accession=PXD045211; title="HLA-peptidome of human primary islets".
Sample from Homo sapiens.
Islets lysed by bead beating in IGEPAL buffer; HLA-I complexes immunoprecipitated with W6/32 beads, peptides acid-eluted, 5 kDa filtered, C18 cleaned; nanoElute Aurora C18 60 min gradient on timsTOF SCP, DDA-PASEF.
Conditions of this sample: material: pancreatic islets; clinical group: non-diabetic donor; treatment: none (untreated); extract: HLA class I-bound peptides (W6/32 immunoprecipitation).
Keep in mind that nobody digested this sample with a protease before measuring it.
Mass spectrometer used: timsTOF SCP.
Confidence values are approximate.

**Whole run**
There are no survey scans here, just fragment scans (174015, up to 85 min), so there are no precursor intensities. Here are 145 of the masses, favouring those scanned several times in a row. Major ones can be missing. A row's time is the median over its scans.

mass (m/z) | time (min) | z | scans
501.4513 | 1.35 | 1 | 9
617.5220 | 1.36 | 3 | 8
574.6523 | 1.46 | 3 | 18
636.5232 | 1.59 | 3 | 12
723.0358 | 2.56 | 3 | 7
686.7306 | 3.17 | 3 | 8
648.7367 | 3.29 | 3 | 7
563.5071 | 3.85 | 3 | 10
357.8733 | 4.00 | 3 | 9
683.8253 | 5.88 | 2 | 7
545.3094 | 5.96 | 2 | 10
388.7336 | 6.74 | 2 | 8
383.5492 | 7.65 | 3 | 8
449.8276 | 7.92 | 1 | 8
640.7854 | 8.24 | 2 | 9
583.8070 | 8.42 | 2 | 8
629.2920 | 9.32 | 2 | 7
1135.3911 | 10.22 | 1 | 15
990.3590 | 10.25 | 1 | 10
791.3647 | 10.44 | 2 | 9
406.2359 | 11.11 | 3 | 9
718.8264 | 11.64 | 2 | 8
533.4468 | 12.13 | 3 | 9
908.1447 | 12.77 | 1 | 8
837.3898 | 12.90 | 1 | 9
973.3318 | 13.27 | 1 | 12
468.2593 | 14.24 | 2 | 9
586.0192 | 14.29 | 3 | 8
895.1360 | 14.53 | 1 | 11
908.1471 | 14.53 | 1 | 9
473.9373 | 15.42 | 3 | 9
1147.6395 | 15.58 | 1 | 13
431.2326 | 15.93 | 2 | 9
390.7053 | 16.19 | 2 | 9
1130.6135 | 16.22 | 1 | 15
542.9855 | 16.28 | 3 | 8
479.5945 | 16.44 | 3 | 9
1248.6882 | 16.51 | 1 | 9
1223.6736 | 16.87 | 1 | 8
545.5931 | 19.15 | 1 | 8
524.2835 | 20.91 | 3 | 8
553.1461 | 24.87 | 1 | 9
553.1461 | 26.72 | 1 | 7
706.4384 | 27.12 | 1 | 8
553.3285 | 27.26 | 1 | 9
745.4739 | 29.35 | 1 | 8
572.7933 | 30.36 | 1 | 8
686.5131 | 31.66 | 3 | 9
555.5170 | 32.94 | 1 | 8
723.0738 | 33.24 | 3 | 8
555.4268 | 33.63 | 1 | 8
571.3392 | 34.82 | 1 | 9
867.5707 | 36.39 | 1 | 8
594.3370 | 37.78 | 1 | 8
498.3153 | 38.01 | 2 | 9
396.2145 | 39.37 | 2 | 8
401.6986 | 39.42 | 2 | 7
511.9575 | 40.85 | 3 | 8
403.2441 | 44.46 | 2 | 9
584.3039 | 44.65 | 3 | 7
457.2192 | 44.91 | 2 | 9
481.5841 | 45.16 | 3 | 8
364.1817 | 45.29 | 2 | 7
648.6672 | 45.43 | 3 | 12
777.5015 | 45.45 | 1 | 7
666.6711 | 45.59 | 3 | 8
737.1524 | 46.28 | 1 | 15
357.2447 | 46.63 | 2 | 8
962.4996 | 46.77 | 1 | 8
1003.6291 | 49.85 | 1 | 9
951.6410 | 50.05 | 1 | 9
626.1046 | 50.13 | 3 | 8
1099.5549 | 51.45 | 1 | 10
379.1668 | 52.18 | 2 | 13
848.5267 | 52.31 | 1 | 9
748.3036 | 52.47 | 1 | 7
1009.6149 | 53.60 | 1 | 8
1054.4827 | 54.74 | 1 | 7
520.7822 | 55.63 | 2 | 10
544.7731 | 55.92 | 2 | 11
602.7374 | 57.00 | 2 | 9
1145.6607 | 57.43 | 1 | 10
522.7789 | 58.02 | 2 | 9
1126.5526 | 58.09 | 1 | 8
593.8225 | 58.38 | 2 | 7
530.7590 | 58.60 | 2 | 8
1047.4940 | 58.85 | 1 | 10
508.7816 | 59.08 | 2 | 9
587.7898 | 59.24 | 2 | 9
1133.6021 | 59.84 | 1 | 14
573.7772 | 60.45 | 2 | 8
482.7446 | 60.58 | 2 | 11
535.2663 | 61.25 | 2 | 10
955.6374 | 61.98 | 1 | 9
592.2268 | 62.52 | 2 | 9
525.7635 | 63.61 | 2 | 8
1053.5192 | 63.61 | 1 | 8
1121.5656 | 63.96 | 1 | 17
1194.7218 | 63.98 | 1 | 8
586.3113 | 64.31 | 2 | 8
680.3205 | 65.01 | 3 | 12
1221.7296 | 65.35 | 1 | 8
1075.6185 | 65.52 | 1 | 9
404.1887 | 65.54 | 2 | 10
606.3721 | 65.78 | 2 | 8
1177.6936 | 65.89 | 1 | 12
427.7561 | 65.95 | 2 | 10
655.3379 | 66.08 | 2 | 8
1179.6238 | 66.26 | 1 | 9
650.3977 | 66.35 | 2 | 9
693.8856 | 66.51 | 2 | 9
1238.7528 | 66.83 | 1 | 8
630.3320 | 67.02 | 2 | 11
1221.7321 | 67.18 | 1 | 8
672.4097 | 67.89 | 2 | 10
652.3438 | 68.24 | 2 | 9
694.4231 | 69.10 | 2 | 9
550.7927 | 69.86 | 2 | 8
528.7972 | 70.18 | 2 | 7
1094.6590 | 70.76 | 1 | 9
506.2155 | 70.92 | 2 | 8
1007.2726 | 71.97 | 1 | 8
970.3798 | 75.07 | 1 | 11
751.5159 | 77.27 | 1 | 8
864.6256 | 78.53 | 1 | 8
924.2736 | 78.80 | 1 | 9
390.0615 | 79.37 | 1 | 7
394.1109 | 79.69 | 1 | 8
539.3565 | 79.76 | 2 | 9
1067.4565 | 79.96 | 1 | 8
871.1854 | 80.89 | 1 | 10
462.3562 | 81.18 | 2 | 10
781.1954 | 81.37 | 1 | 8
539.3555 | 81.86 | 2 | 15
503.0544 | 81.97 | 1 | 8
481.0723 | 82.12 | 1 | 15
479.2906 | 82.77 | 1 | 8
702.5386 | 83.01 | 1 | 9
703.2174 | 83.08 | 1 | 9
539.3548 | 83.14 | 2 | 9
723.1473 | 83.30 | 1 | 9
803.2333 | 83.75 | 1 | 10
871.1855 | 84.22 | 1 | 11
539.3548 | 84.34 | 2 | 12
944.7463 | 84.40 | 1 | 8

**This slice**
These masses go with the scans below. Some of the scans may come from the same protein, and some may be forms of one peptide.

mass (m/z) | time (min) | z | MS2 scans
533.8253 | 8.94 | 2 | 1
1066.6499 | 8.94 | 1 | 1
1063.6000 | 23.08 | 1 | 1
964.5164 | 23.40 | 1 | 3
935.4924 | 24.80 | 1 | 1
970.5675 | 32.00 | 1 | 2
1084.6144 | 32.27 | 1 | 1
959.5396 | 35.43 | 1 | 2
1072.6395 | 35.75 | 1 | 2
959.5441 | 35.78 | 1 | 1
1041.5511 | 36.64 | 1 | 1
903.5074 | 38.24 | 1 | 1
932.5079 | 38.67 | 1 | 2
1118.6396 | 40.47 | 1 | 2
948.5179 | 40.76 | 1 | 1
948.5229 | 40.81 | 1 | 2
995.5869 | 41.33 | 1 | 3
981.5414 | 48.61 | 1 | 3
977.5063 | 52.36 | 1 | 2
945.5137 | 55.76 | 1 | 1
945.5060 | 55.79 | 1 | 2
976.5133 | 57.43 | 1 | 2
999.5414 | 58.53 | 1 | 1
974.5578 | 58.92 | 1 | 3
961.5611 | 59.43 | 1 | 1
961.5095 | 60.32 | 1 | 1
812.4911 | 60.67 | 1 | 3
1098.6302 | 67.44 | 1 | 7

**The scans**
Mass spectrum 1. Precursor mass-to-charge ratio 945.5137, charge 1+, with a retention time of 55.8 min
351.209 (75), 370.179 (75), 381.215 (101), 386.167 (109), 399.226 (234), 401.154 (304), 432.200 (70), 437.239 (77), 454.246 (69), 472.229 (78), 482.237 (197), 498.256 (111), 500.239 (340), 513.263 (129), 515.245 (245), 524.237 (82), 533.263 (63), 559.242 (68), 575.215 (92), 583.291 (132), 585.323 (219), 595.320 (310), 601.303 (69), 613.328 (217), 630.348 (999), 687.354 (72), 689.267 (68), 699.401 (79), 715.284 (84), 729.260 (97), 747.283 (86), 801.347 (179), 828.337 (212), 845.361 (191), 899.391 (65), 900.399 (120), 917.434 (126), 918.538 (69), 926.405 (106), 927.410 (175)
Ions assigned: y6 at 630.35; b5 at 500.24; b6 +I at 613.33; b5-H2O at 482.24; b6-H2O at 595.32; internal PSIT at 399.23; internal PSITN at 513.26
Plausible peptides:
* AMLPSITNV, fairly high, 90%
Source protein: Transformation/transcription domain-associated protein (TRRAP, Q9Y4A5)

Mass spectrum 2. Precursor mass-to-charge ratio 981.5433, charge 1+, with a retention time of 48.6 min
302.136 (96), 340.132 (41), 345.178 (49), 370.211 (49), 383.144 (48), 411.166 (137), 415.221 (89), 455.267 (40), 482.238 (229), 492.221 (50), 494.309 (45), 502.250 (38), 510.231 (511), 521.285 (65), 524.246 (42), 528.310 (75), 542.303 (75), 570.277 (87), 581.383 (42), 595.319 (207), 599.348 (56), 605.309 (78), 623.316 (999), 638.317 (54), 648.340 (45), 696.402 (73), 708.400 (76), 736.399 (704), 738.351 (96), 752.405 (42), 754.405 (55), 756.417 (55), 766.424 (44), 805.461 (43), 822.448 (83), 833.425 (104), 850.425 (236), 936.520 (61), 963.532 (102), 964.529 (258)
Ions assigned: b4 at 411.17; b5 +V at 510.23; b6 +L at 623.32; b7 +L at 736.40; y7-NH3 at 756.42; b5-H2O at 492.22; b6-H2O at 605.31; a5 at 482.24; a6 at 595.32; a7 at 708.40; precursor-H2O at 963.53; internal SDV at 302.14; internal SDVL at 415.22
Plausible peptides:
* HASDVLLNL, high, 99%
Source protein: B-cell lymphoma 6 protein (BCL6, P41182)

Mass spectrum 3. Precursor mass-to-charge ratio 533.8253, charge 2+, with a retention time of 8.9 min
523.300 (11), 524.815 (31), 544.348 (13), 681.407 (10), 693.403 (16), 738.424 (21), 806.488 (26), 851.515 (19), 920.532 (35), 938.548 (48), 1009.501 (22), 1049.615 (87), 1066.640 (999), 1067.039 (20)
Ions assigned: y5 at 544.35; y6 +H at 681.41; y7 +G at 738.42; y8 +L at 851.52; y9 +S at 938.55; b5 at 523.30; b7 +GL at 693.40; b8 +I at 806.49; b9 +N at 920.53; precursor-H2O(2+) at 524.82; precursor at 1066.64
Plausible peptides:
* KSLGHGLINK, high, 99%
Source protein: WD repeat-containing protein 36 (WDR36, Q8NI36)

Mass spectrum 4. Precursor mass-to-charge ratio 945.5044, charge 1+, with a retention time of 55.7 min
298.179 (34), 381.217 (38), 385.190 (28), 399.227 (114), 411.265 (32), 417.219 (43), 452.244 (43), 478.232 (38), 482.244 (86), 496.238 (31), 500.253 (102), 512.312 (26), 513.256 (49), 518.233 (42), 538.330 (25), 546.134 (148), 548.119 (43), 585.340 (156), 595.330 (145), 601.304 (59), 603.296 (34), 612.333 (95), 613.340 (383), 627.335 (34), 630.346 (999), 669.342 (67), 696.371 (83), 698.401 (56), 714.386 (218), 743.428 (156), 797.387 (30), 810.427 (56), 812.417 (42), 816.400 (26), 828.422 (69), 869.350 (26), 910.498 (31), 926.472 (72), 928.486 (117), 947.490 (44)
Ions assigned: y6 at 630.35; y7 +L at 743.43; b5 at 500.25; b6 +I at 613.34; b7 +T at 714.39; b8 +N at 828.42; y6-H2O at 612.33; b5-H2O at 482.24; b6-H2O at 595.33; b7-H2O at 696.37; a6 at 585.34; precursor-NH3 at 928.49; internal LPS at 298.18; internal PSIT at 399.23; internal LPSI at 411.27
Plausible peptides:
* AMLPSITNV, high, 99%
Source protein: Transformation/transcription domain-associated protein (TRRAP, Q9Y4A5)

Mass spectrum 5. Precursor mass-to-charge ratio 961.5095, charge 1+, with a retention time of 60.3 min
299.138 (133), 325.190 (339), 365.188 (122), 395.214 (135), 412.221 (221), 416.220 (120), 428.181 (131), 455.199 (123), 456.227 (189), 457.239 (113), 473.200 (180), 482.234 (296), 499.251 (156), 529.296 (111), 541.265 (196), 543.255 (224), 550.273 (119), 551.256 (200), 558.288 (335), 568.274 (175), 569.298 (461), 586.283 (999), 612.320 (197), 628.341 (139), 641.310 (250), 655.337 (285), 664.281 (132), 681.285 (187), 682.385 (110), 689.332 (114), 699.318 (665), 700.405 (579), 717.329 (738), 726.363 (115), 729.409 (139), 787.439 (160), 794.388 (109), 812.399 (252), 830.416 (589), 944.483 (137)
Ions assigned: y6 at 700.41; y7 +S at 787.44; b5 at 473.20; b6 +I at 586.28; b7 +M at 717.33; b8 +L at 830.42; b6-H2O at 568.27; b7-H2O at 699.32; b8-H2O at 812.40; a6 at 558.29; a7 at 689.33; precursor-NH3 at 944.48; internal SPN at 299.14; internal PNI at 325.19; internal SPNI at 412.22; internal PNIM at 456.23
Plausible peptides:
* SSSPNIMLL, high, 99%
Source protein: WD repeat-containing protein 36 (WDR36, Q8NI36)

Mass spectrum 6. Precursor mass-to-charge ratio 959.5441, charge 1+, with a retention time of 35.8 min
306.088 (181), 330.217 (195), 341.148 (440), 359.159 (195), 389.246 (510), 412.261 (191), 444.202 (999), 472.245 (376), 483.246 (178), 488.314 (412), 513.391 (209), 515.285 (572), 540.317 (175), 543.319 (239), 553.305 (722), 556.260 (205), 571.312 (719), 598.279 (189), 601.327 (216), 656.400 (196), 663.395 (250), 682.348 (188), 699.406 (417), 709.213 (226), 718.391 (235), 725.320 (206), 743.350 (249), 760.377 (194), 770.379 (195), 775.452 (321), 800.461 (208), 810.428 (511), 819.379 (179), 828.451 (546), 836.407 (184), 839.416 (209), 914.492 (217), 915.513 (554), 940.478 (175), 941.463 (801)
Ions assigned: y3 +KEL at 389.25; y4 +V at 488.31; y6 +ET at 718.39; b4 at 472.25; b5 +V at 571.31; b6 +K at 699.41; b7 +E at 828.45; b5-H2O at 553.31; b7-H2O at 810.43; a5 at 543.32; a7 at 800.46; internal QET-H2O at 341.15; internal QET at 359.16
Plausible peptides:
* LQETVKEL, fairly high, 85%
* SDGIVVKEL, very low, 5%
* VSEVGVKEL, very low, 5%
Source protein: Hexokinase HKDC1 (HKDC1, Q2TB90)

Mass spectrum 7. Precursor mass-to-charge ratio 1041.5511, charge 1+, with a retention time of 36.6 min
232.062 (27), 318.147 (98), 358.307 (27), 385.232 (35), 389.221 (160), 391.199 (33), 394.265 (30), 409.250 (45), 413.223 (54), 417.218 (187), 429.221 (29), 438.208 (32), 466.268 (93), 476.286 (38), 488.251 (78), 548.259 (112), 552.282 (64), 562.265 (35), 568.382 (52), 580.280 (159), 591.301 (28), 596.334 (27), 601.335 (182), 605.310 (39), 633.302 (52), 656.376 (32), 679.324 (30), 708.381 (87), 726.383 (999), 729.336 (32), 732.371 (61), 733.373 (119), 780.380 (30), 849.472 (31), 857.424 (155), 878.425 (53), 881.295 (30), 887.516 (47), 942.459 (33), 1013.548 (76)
Ions assigned: y3 +VYK at 409.25; y4 +G at 466.27; y6 +PY at 726.38; y7 +M at 857.42; b4 at 413.22; b6 +YG at 633.30; b7 +V at 732.37; a4 at 385.23; a6 at 605.31; internal PYG at 318.15; internal PYGV at 417.22; internal PYGVY at 580.28
Plausible peptides:
* AIMPYGVYK, high, 99%
Source protein: Arginyl-tRNA--protein transferase 1 (ATE1, O95260)

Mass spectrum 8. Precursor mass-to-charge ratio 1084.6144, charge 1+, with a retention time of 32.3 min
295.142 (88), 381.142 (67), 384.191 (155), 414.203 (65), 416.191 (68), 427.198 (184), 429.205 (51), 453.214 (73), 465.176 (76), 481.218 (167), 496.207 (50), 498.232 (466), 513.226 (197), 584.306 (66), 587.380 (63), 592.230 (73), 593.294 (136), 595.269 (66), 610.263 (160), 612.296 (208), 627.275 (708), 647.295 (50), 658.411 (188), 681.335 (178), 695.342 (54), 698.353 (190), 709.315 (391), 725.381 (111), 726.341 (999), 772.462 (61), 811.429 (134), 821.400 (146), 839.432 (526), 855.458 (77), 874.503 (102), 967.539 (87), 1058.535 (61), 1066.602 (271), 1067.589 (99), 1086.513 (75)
Ions assigned: y5 at 587.38; y6 +A at 658.41; y7 +N at 772.46; b4 at 427.20; b5 +A at 498.23; b6 +E at 627.28; b7 +V at 726.34; b8 +L at 839.43; b9 +K at 967.54; b5-NH3 at 481.22; b6-NH3 at 610.26; b7-NH3 at 709.32; a7 at 698.35; a8 at 811.43; precursor-H2O at 1066.60; precursor-NH3 at 1067.59; internal PTNA at 384.19; internal NAEV at 414.20; internal PTNAE at 513.23; internal PTNAEV at 612.30
Plausible peptides:
* NPTNAEVLKV, high, 99%
Source protein: Myosin light polypeptide 6 (MYL6, P60660) (or a close relative)

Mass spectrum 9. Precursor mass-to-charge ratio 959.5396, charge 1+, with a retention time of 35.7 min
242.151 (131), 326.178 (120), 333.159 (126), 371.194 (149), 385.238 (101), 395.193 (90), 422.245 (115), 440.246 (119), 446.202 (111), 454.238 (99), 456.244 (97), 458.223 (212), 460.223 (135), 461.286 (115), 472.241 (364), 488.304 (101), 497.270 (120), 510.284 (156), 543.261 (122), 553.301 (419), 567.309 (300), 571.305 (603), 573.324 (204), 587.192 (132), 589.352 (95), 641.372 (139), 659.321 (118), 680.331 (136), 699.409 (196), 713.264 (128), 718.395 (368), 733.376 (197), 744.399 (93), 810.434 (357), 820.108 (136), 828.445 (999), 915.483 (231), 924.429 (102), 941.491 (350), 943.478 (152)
The same precursor as scan 6 and at about the same time. The peaks in common include that scan's b4, b5, b6, b7, y4 and y6.
Ions assigned: y4 at 488.30; y5 +T at 589.35; y6 +E at 718.40; b2 +LQ at 242.15; b3 +E at 371.19; b4 +T at 472.24; b5 +V at 571.31; b6 +K at 699.41; b7 +E at 828.45; b4-H2O at 454.24; b5-H2O at 553.30; b7-H2O at 810.43; internal QETV at 458.22
Plausible peptides:
* LQETVKEL, high, 99%
Source protein: Hexokinase HKDC1 (HKDC1, Q2TB90)

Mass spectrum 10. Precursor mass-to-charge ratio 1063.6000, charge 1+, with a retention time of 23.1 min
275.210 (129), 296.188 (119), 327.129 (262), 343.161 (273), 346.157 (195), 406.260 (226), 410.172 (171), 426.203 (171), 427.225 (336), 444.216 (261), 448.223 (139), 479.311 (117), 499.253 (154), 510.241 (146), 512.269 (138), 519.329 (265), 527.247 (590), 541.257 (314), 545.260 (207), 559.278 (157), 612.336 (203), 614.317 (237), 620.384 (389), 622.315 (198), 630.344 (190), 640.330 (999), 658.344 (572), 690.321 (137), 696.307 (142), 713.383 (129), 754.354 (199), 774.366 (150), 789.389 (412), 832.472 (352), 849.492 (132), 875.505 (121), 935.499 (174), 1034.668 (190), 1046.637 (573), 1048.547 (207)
Ions assigned: y2 +KK at 275.21; y4 +LM at 519.33; y5 +T at 620.38; y7 +QT at 849.49; b3 +VDQ at 343.16; b4 +T at 444.22; b5 +T at 545.26; b6 +L at 658.34; b7 +M at 789.39; y7-NH3 at 832.47; b4-H2O at 426.20; b5-H2O at 527.25; b6-H2O at 640.33; a6 at 630.34
Plausible peptides:
* VDQTTLMKK, high, 99%
Source protein: Transformation/transcription domain-associated protein (TRRAP, Q9Y4A5)

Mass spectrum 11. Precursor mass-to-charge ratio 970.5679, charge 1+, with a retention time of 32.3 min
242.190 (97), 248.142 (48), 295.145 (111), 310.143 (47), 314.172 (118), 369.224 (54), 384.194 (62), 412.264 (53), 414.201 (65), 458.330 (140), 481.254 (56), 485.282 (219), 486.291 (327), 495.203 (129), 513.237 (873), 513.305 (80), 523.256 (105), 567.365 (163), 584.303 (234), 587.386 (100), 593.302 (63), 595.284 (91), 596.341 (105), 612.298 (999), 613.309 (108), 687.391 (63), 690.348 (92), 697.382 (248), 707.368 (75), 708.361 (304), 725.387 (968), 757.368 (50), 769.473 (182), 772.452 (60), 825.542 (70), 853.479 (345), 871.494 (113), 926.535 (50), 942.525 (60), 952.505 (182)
Relative to scan 8, the neutral mass is about 114.05 Da lighter. Shared peaks include that scan's y5 and y7. Shifted by that mass: scan 8's b5 to 384.19 (b4 here), b6 to 513.24 (b5 here), b7 to 612.30 (b6 here), b8 to 725.39 (b7 here), b9 to 853.48 (b8 here).
Ions assigned: y4 at 458.33; y5 +E at 587.39; y7 +NA at 772.45; b4 at 384.19; b5 +E at 513.24; b6 +V at 612.30; b7 +L at 725.39; b8 +K at 853.48; b5-H2O at 495.20; b6-NH3 at 595.28; b7-H2O at 707.37; b7-NH3 at 708.36; a6 at 584.30; a7 at 697.38; internal LK at 242.19; internal NAEV at 414.20; b6 iso1 at 613.31
Plausible peptides:
* PTNAEVLKV, high, 99%
Source protein: Myosin light polypeptide 6 (MYL6, P60660) (or a close relative)

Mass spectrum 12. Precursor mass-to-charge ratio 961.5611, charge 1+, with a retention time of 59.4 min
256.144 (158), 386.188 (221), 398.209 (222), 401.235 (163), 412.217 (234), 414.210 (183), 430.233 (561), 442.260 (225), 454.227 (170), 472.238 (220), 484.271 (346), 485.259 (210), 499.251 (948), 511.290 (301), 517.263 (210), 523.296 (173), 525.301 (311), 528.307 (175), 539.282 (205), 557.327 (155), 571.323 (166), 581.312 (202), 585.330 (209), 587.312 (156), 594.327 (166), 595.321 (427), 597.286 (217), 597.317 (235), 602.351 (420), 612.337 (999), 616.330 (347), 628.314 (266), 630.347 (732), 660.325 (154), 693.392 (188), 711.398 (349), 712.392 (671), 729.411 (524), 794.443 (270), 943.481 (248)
Ions assigned: b4 at 430.23; b5 +S at 517.26; b6 +L at 630.35; b7 +V at 729.41; b4-H2O at 412.22; b5-H2O at 499.25; b6-H2O at 612.34; b7-H2O at 711.40; b7-NH3 at 712.39; a6 at 602.35; internal TSLV at 401.24
Plausible peptides:
* SQITSLVTL, high, 99%
Source protein: Origin recognition complex subunit 5 (ORC5, O43913)

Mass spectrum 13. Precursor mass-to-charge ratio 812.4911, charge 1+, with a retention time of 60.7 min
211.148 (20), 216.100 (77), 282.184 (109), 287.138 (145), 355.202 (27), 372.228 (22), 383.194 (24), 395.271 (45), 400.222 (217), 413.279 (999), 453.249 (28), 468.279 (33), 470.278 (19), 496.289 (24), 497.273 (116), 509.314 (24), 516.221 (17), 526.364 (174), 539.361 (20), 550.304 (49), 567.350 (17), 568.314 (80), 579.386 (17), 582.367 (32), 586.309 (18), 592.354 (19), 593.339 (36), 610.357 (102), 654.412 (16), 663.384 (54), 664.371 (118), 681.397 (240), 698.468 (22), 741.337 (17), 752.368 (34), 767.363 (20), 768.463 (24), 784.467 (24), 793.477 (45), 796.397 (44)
Ions assigned: y4 at 413.28; y5 +L at 526.36; b2 +NT at 216.10; b3 +A at 287.14; b4 +L at 400.22; b5 +P at 497.27; b6 +L at 610.36; b7 +A at 681.40; y4-H2O at 395.27; b4-NH3 at 383.19; b6-H2O at 592.35; b6-NH3 at 593.34; b7-H2O at 663.38; b7-NH3 at 664.37; a4 at 372.23; a6 at 582.37; internal LP at 211.15; internal ALP at 282.18
Plausible peptides:
* NTALPLAL, high, 99%
Source protein: AP-5 complex subunit zeta-1 (AP5Z1, O43299)

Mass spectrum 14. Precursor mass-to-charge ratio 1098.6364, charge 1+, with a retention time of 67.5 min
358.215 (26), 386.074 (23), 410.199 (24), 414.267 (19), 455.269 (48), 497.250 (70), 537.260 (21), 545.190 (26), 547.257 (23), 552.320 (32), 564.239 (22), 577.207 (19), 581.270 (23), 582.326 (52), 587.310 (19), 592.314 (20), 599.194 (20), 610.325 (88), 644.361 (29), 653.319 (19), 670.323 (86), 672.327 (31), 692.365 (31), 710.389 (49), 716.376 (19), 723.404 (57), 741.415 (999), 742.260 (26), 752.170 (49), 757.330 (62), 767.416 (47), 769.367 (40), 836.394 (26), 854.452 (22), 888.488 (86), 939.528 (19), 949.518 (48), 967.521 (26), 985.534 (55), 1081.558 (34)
Ions assigned: y7 at 644.36; y8 +P at 741.42; y9 +F at 888.49; y10 +P at 985.53; b3 +LPF at 358.22; b4 +P at 455.27; b5 +P at 552.32; b7 +SA at 710.39; b8 +G at 767.42; b9 +S at 854.45; b10 +I at 967.52; y8-H2O at 723.40; b7-H2O at 692.37; b10-H2O at 949.52; a10 at 939.53; internal PPSAG at 410.20
Plausible peptides:
* LPFPPSAGSIL, high, 99%
Source protein: Caspase recruitment domain-containing protein 10 (CARD10, Q9BWT7)

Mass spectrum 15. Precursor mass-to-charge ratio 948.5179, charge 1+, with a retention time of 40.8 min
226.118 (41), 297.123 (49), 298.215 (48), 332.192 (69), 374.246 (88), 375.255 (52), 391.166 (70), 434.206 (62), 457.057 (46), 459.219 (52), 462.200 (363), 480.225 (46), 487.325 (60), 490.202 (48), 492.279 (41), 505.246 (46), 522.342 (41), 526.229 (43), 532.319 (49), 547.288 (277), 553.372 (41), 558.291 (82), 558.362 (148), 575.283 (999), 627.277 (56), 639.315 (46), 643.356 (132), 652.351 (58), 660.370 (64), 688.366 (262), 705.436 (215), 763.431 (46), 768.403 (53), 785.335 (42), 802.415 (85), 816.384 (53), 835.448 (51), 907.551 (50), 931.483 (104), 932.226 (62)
Ions assigned: y3 +INK at 374.25; y4 +L at 487.33; y5 +A at 558.36; y6 +F at 705.44; b4 at 391.17; b5 +A at 462.20; b6 +L at 575.28; b7 +I at 688.37; b8 +N at 802.42; a5 at 434.21; a6 at 547.29; a7 at 660.37; precursor-NH3 at 931.48; internal ALI at 298.22
Plausible peptides:
* AGDFALINK, high, 99%
Source protein: Arginyl-tRNA--protein transferase 1 (ATE1, O95260)

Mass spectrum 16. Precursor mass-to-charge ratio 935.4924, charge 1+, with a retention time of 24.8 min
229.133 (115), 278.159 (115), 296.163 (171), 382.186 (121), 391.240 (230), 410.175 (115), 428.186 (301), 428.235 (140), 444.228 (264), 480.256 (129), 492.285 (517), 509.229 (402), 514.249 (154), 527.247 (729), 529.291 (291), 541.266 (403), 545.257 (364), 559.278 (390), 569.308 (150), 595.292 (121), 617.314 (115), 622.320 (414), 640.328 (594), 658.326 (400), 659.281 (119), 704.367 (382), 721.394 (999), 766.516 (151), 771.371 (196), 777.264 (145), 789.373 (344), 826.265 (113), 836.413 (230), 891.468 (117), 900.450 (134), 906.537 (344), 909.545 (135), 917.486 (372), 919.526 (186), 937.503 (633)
Relative to scan 10, this peptide measures about 128.11 Da lighter. The peaks in common include that scan's b5 and b7. Shifted by that mass: scan 10's y5 to 492.29 (y4 here), y7 to 721.39 (y6 here).
Ions assigned: y2 +MK at 278.16; y3 +L at 391.24; y4 +T at 492.29; y6 +QT at 721.39; y7 +D at 836.41; b5 at 545.26; b6 +L at 658.33; b7 +M at 789.37; y6-NH3 at 704.37; b5-H2O at 527.25; b6-H2O at 640.33; b7-H2O at 771.37; precursor-H2O at 917.49
Plausible peptides:
* VDQTTLMK, high, 99%
Source protein: Transformation/transcription domain-associated protein (TRRAP, Q9Y4A5)

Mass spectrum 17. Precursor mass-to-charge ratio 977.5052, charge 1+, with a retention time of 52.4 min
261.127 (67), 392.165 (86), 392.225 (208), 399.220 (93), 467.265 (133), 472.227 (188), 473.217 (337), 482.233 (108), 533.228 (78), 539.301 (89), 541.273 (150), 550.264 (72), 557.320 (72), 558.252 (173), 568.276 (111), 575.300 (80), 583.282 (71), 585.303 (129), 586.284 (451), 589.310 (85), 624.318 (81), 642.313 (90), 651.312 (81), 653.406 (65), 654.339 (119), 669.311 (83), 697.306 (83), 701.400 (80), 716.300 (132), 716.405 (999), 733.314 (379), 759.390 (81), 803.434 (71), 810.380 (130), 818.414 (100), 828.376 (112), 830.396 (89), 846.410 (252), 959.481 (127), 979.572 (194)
Against scan 5, the neutral mass is about 16.00 Da heavier. Recurring here: that scan's b6. Moved by the same mass: that scan's b7 to 733.31, b8 to 846.41, y6 to 716.41, y7 to 803.43.
Ions assigned: y3 +M[Oxidation]LL at 392.23; y6 +PNI at 716.41; y7 +S at 803.43; b6 at 586.28; b7 +M[Oxidation] at 733.31; b8 +L at 846.41; b6-H2O at 568.28; b7-NH3 at 716.30; b8-H2O at 828.38; a8 at 818.41; precursor-H2O at 959.48; internal IM[Oxidation] at 261.13; internal PNIM[Oxidation] at 472.23; internal PNIM[Oxidation]L at 585.30
Plausible peptides:
* SSSPNIM[Oxidation]LL, high, 99%
Source protein: WD repeat-containing protein 36 (WDR36, Q8NI36)

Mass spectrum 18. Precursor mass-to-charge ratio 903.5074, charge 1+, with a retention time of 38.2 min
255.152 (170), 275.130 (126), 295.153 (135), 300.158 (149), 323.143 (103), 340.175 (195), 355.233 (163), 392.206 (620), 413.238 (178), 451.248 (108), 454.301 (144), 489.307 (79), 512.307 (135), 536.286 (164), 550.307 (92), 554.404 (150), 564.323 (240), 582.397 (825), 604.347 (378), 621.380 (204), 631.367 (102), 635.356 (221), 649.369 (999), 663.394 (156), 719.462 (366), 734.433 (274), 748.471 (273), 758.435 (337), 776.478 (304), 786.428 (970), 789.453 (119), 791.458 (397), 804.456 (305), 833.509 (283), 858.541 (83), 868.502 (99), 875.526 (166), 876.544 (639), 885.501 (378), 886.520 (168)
Ions assigned: y2 +HV at 255.15; y3 +H at 392.21; y5 +LV at 604.35; b3 +LAD at 300.16; b4 +L at 413.24; b5 +V at 512.31; b6 +H at 649.37; b7 +H at 786.43; b6-H2O at 631.37; a6 at 621.38; a7 at 758.44; precursor-H2O at 885.50
Plausible peptides:
* LADLVHHV, high, 99%
Source protein: Transformation/transcription domain-associated protein (TRRAP, Q9Y4A5)

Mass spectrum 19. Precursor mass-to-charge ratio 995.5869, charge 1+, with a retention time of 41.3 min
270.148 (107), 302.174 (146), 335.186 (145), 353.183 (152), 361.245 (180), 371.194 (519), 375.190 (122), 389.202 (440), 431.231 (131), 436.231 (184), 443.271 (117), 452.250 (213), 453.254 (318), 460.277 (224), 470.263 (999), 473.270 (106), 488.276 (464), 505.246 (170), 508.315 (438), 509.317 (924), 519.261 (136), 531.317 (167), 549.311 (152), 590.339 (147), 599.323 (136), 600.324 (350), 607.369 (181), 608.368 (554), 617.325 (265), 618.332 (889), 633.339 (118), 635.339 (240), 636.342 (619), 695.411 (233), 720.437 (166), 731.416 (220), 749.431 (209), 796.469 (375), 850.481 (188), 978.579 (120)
Ions assigned: y3 +ITK at 361.25; y4 +F at 508.32; y5 +V at 607.37; b3 +SIT at 302.17; b4 +S at 389.20; b5 +V at 488.28; b6 +F at 635.34; b4-H2O at 371.19; b5-H2O at 470.26; b6-H2O at 617.33; a5 at 460.28
Plausible peptides:
* SITSVFITK, high, 99%
Source protein: Transformation/transcription domain-associated protein (TRRAP, Q9Y4A5)

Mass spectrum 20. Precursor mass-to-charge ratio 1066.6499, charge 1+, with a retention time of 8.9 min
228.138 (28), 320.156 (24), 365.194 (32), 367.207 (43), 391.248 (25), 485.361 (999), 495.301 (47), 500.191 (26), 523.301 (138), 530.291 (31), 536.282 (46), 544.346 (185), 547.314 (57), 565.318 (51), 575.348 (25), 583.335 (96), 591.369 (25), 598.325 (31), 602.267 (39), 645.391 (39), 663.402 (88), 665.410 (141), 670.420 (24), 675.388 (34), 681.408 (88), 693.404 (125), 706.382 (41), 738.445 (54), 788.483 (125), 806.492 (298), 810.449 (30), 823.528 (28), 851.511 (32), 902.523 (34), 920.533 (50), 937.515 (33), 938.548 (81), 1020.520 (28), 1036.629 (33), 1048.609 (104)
Same neutral mass as scan 3, at another charge and at about the same time. Shared peaks include scan 3's b5, b7, b8, b9, y5, y6, y8 and y9.
Ions assigned: y5 at 544.35; y6 +H at 681.41; y8 +LG at 851.51; y9 +S at 938.55; b5 at 523.30; b7 +GL at 693.40; b8 +I at 806.49; b9 +N at 920.53; b7-H2O at 675.39; b8-H2O at 788.48; b9-H2O at 902.52; a5 at 495.30; a7 at 665.41; internal LGHG at 365.19
Plausible peptides:
* KSLGHGLINK, high, 99%
Source protein: WD repeat-containing protein 36 (WDR36, Q8NI36)

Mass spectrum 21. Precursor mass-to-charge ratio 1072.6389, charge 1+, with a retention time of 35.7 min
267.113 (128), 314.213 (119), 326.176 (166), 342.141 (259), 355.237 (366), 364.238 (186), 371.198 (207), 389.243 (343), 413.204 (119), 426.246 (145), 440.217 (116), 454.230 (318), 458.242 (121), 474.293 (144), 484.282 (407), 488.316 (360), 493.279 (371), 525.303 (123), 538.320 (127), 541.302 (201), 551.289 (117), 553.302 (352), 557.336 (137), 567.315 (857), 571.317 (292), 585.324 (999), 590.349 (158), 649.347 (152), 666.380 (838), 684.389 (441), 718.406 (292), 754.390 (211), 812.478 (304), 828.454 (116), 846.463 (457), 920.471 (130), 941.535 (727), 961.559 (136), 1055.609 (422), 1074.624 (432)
Against scan 6, this peptide measures about 113.09 Da heavier. Shared peaks include that scan's y3, y4 and y6. Shifted by that mass: that scan's b7 to 941.54 (b8 here).
Ions assigned: y3 +KEL at 389.24; y4 +V at 488.32; y6 +ET at 718.41; y7 +Q at 846.46; b3 +ILQ at 355.24; b4 +E at 484.28; b5 +T at 585.32; b6 +V at 684.39; b7 +K at 812.48; b8 +E at 941.54; y7-H2O at 828.45; b5-H2O at 567.32; b6-H2O at 666.38; a5 at 557.34; precursor-NH3 at 1055.61; internal LQE at 371.20
Plausible peptides:
* ILQETVKEL, high, 99%
Source protein: Hexokinase HKDC1 (HKDC1, Q2TB90)

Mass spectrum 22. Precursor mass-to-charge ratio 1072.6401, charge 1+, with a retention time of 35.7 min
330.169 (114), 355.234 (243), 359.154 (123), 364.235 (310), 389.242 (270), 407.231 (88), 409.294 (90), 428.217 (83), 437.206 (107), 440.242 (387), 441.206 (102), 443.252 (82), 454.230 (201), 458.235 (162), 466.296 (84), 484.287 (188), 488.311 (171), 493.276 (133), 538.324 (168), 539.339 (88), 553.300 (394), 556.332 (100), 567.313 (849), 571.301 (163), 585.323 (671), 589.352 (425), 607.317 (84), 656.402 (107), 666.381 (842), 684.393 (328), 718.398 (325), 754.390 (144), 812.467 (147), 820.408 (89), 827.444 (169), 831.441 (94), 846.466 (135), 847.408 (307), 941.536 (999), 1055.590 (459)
The same precursor as scan 21 and at about the same time. The peaks in common include scan 21's b5, b6, b7, b8, y3, y4, y6 and y7.
Ions assigned: y3 +KEL at 389.24; y4 +V at 488.31; y5 +T at 589.35; y6 +E at 718.40; y7 +Q at 846.47; b3 +ILQ at 355.23; b4 +E at 484.29; b5 +T at 585.32; b6 +V at 684.39; b7 +K at 812.47; b8 +E at 941.54; b5-H2O at 567.31; b6-H2O at 666.38; a6 at 656.40; precursor-NH3 at 1055.59; internal ETV at 330.17; internal QET at 359.15
Plausible peptides:
* ILQETVKEL, high, 99%
Source protein: Hexokinase HKDC1 (HKDC1, Q2TB90)

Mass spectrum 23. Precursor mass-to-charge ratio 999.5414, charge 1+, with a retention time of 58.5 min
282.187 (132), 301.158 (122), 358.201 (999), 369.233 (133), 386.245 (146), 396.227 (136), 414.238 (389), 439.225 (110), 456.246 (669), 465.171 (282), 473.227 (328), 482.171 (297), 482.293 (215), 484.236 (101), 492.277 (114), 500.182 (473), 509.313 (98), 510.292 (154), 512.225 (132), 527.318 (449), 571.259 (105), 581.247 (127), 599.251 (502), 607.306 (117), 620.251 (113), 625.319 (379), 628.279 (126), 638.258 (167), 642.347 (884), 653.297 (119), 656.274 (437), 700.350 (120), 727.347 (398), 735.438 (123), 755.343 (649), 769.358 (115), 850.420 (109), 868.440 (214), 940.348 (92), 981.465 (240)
Ions assigned: y3 +PEI at 358.20; y4 +D at 473.23; y6 +NL at 700.35; b4 at 414.24; b5 +L at 527.32; b6 +D at 642.35; b8 +PE at 868.44; b4-H2O at 396.23; b5-H2O at 509.31; b5-NH3 at 510.29; b6-NH3 at 625.32; b8-H2O at 850.42; a4 at 386.25; internal INLD at 456.25
Plausible peptides:
* SVINLDPEI, fairly high, 90%
* SNVLLDPEL, very low, 10%
Source protein: B-cell lymphoma 6 protein (BCL6, P41182)

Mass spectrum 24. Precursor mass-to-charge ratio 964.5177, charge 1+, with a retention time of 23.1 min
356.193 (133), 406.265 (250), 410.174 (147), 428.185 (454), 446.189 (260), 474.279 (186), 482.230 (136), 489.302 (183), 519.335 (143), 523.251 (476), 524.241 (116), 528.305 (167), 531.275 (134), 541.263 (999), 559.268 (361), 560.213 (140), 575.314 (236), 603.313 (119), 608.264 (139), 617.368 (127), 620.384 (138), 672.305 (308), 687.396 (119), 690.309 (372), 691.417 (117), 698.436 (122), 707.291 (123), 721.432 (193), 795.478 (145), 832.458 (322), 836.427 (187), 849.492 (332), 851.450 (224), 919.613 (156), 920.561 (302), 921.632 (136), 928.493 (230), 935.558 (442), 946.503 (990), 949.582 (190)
Relative to scan 10, the neutral mass is about 99.08 Da lighter. Shared peaks include scan 10's y4, y5 and y7. Shifted by that mass: that scan's b5 to 446.19 (b4 here), b7 to 690.31 (b6 here).
Ions assigned: y4 at 519.34; y5 +T at 620.38; y6 +T at 721.43; y7 +Q at 849.49; b4 at 446.19; b6 +LM at 690.31; y7-NH3 at 832.46; b4-H2O at 428.19; b5-H2O at 541.26; b6-H2O at 672.31; precursor-H2O at 946.50; internal TLMK at 474.28
Plausible peptides:
* DQTTLMKK, high, 99%
Source protein: Transformation/transcription domain-associated protein (TRRAP, Q9Y4A5)

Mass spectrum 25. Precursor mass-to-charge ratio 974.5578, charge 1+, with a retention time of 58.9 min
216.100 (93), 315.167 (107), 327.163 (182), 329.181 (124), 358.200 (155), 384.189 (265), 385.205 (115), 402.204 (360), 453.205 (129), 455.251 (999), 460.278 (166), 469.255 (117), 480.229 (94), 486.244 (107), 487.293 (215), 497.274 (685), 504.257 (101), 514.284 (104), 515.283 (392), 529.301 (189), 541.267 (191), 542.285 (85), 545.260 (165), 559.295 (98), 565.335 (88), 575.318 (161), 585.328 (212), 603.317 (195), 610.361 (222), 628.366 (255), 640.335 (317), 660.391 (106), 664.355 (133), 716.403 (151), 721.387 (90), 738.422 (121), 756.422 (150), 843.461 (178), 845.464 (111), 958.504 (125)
Ions assigned: y4 at 460.28; y6 +SI at 660.39; b2 +SQ at 216.10; b3 +V at 315.17; b4 +S at 402.20; b5 +I at 515.28; b6 +L at 628.37; b7 +Q at 756.42; b8 +S at 843.46; y3-H2O at 329.18; b4-H2O at 384.19; b5-H2O at 497.27; b6-H2O at 610.36; b7-H2O at 738.42; a5 at 487.29
Plausible peptides:
* SQVSILQSL, high, 99%
Source protein: Origin recognition complex subunit 5 (ORC5, O43913)

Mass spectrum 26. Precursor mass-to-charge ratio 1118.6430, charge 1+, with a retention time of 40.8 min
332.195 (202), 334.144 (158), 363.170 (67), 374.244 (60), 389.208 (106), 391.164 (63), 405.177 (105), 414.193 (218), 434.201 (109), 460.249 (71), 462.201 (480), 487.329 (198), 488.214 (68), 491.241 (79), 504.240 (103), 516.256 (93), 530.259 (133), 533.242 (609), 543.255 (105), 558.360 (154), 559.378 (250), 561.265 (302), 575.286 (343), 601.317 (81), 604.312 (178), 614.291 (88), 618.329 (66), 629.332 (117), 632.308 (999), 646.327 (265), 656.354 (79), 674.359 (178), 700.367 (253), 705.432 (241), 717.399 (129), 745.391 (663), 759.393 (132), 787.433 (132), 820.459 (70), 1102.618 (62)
Against scan 15, the neutral mass is about 170.13 Da heavier. Recurring here: scan 15's y3, y4, y5 and y6. Shifted by that mass: scan 15's b6 to 745.39 (b8 here).
Ions assigned: y3 +INK at 374.24; y4 +L at 487.33; y5 +A at 558.36; y6 +F at 705.43; y7 +D at 820.46; b5 at 414.19; b6 +F at 561.27; b7 +A at 632.31; b8 +L at 745.39; b6-H2O at 543.26; b7-H2O at 614.29; a7 at 604.31; a8 at 717.40; internal FAL at 332.20; internal DFA at 334.14; internal AGDF at 391.16
Plausible peptides:
* AVAGDFALINK, high, 99%
Source protein: Arginyl-tRNA--protein transferase 1 (ATE1, O95260)

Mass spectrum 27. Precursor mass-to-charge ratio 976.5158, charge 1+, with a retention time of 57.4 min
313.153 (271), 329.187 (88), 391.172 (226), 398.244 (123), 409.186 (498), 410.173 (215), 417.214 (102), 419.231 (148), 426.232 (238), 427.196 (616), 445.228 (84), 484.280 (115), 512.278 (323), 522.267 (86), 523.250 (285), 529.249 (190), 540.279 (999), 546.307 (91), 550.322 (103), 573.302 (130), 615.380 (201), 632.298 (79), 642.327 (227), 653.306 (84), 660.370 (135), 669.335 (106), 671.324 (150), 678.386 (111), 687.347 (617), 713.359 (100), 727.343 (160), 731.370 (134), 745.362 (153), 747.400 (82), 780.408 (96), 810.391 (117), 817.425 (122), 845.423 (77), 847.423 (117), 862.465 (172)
Ions assigned: y5 at 550.32; y6 +Q at 678.39; y8 +PS at 862.47; b4 at 427.20; b5 +L at 540.28; b6 +F at 687.35; b8 +GT at 845.42; y4-H2O at 419.23; y6-H2O at 660.37; y7-H2O at 747.40; b4-H2O at 409.19; b4-NH3 at 410.17; b5-H2O at 522.27; b5-NH3 at 523.25; b6-H2O at 669.34; b7-NH3 at 727.34; a5 at 512.28; a8 at 817.43; internal PSQ at 313.15; internal SQL at 329.19; internal PSQL at 426.23; internal PSQLF at 573.30
Plausible peptides:
* NPSQLFGTL, high, 99%
Source protein: Transformation/transcription domain-associated protein (TRRAP, Q9Y4A5)

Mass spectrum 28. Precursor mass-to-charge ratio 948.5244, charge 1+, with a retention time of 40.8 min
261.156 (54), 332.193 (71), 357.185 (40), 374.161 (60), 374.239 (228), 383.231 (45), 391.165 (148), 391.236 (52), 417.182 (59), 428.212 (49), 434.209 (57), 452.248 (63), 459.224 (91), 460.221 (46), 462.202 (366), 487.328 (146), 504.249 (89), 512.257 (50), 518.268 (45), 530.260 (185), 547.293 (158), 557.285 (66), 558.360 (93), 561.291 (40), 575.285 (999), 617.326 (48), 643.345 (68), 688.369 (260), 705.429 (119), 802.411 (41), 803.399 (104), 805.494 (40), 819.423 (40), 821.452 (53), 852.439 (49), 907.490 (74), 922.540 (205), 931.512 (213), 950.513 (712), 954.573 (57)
The same precursor as scan 15 and at about the same time. The peaks in common include that scan's b5, b6, b7, b8, y3, y4, y5 and y6.
Ions assigned: y2 +NK at 261.16; y3 +I at 374.24; y4 +L at 487.33; y5 +A at 558.36; y6 +F at 705.43; b4 at 391.17; b5 +A at 462.20; b6 +L at 575.29; b7 +I at 688.37; b8 +N at 802.41; b6-H2O at 557.29; a5 at 434.21; a6 at 547.29; precursor-NH3 at 931.51; internal FAL at 332.19
Plausible peptides:
* AGDFALINK, high, 99%
Source protein: Arginyl-tRNA--protein transferase 1 (ATE1, O95260)

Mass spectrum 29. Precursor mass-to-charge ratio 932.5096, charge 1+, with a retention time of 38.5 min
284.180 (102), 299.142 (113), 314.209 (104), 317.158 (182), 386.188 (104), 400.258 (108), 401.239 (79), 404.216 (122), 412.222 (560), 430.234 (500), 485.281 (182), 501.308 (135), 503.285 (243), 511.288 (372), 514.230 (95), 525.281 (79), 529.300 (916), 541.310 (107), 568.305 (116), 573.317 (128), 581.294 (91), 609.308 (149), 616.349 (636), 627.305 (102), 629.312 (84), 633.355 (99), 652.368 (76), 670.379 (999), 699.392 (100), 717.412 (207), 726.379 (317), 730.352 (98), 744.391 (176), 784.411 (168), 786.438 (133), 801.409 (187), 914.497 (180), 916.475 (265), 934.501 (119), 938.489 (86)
Ions assigned: y4 at 404.22; y5 +V at 503.29; y7 +TL at 717.41; b3 +SQT at 317.16; b4 +L at 430.23; b5 +V at 529.30; b6 +S at 616.35; b7 +Q at 744.39; b8 +G at 801.41; y5-H2O at 485.28; y7-H2O at 699.39; b4-H2O at 412.22; b5-H2O at 511.29; b7-H2O at 726.38; b8-NH3 at 784.41; a5 at 501.31; precursor-H2O at 914.50; internal TLV at 314.21; internal TLVS at 401.24
Plausible peptides:
* SQTLVSQGL, high, 99%
Source protein: Transformation/transcription domain-associated protein (TRRAP, Q9Y4A5)

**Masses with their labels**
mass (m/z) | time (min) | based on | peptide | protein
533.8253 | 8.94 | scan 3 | KSLGHGLINK | WDR36
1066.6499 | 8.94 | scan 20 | KSLGHGLINK | WDR36
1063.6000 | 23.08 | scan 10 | VDQTTLMKK | TRRAP
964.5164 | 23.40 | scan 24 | DQTTLMKK | TRRAP
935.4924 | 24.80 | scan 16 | VDQTTLMK | TRRAP
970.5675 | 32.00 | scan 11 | PTNAEVLKV | MYL6 (or a close relative)
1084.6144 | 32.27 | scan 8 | NPTNAEVLKV | MYL6 (or a close relative)
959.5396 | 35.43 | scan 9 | LQETVKEL | HKDC1
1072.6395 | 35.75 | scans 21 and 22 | ILQETVKEL | HKDC1
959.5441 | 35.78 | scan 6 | LQETVKEL | HKDC1
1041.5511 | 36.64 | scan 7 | AIMPYGVYK | ATE1
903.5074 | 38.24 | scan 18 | LADLVHHV | TRRAP
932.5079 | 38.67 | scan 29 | SQTLVSQGL | TRRAP
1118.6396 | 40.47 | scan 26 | AVAGDFALINK | ATE1
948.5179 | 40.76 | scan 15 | AGDFALINK | ATE1
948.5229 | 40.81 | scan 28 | AGDFALINK | ATE1
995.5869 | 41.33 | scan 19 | SITSVFITK | TRRAP
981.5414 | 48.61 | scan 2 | HASDVLLNL | BCL6
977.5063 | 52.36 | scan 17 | SSSPNIM[Oxidation]LL | WDR36
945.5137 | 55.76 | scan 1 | AMLPSITNV | TRRAP
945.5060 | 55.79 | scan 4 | AMLPSITNV | TRRAP
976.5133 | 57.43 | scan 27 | NPSQLFGTL | TRRAP
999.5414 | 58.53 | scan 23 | SVINLDPEI | BCL6
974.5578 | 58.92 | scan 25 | SQVSILQSL | ORC5
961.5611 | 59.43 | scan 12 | SQITSLVTL | ORC5
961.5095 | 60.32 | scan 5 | SSSPNIMLL | WDR36
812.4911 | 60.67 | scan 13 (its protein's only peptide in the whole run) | NTALPLAL | AP5Z1 (rests on one peptide)
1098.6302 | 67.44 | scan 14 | LPFPPSAGSIL | CARD10

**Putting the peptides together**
- Scans 1, 4, 10, 16, 18, 19, 24, 27 and 29: 8 peptides of Transformation/transcription domain-associated protein (TRRAP, Q9Y4A5). These scans cover residues 12-20, 379-386, 838-846, 1806-1814, 2264-2272 and 2516-2524 of its 3859 residues.
- Scans 2 and 23: 2 peptides of B-cell lymphoma 6 protein (BCL6, P41182). These scans cover residues 14-22 and 70-78 of its 706 residues.
- Scans 3, 5, 17 and 20: 2 peptides of WD repeat-containing protein 36 (WDR36, Q8NI36). These scans cover residues 360-369 and 524-532 of its 895 residues.
- Scans 6, 9, 21 and 22: 2 peptides of Hexokinase HKDC1 (HKDC1, Q2TB90). These scans cover residues 873-881 of its 917 residues.
- Scans 7, 15, 26 and 28: 3 peptides of Arginyl-tRNA--protein transferase 1 (ATE1, O95260). These scans cover residues 123-133 and 478-486 of its 518 residues.
- Scans 8 and 11: 2 peptides of Myosin light polypeptide 6 (MYL6, P60660). These scans cover residues 42-51 of its 151 residues. Each could also come from a close relative.
- Scans 12 and 25: 2 peptides of Origin recognition complex subunit 5 (ORC5, O43913). These scans cover residues 13-21 and 382-390 of its 435 residues.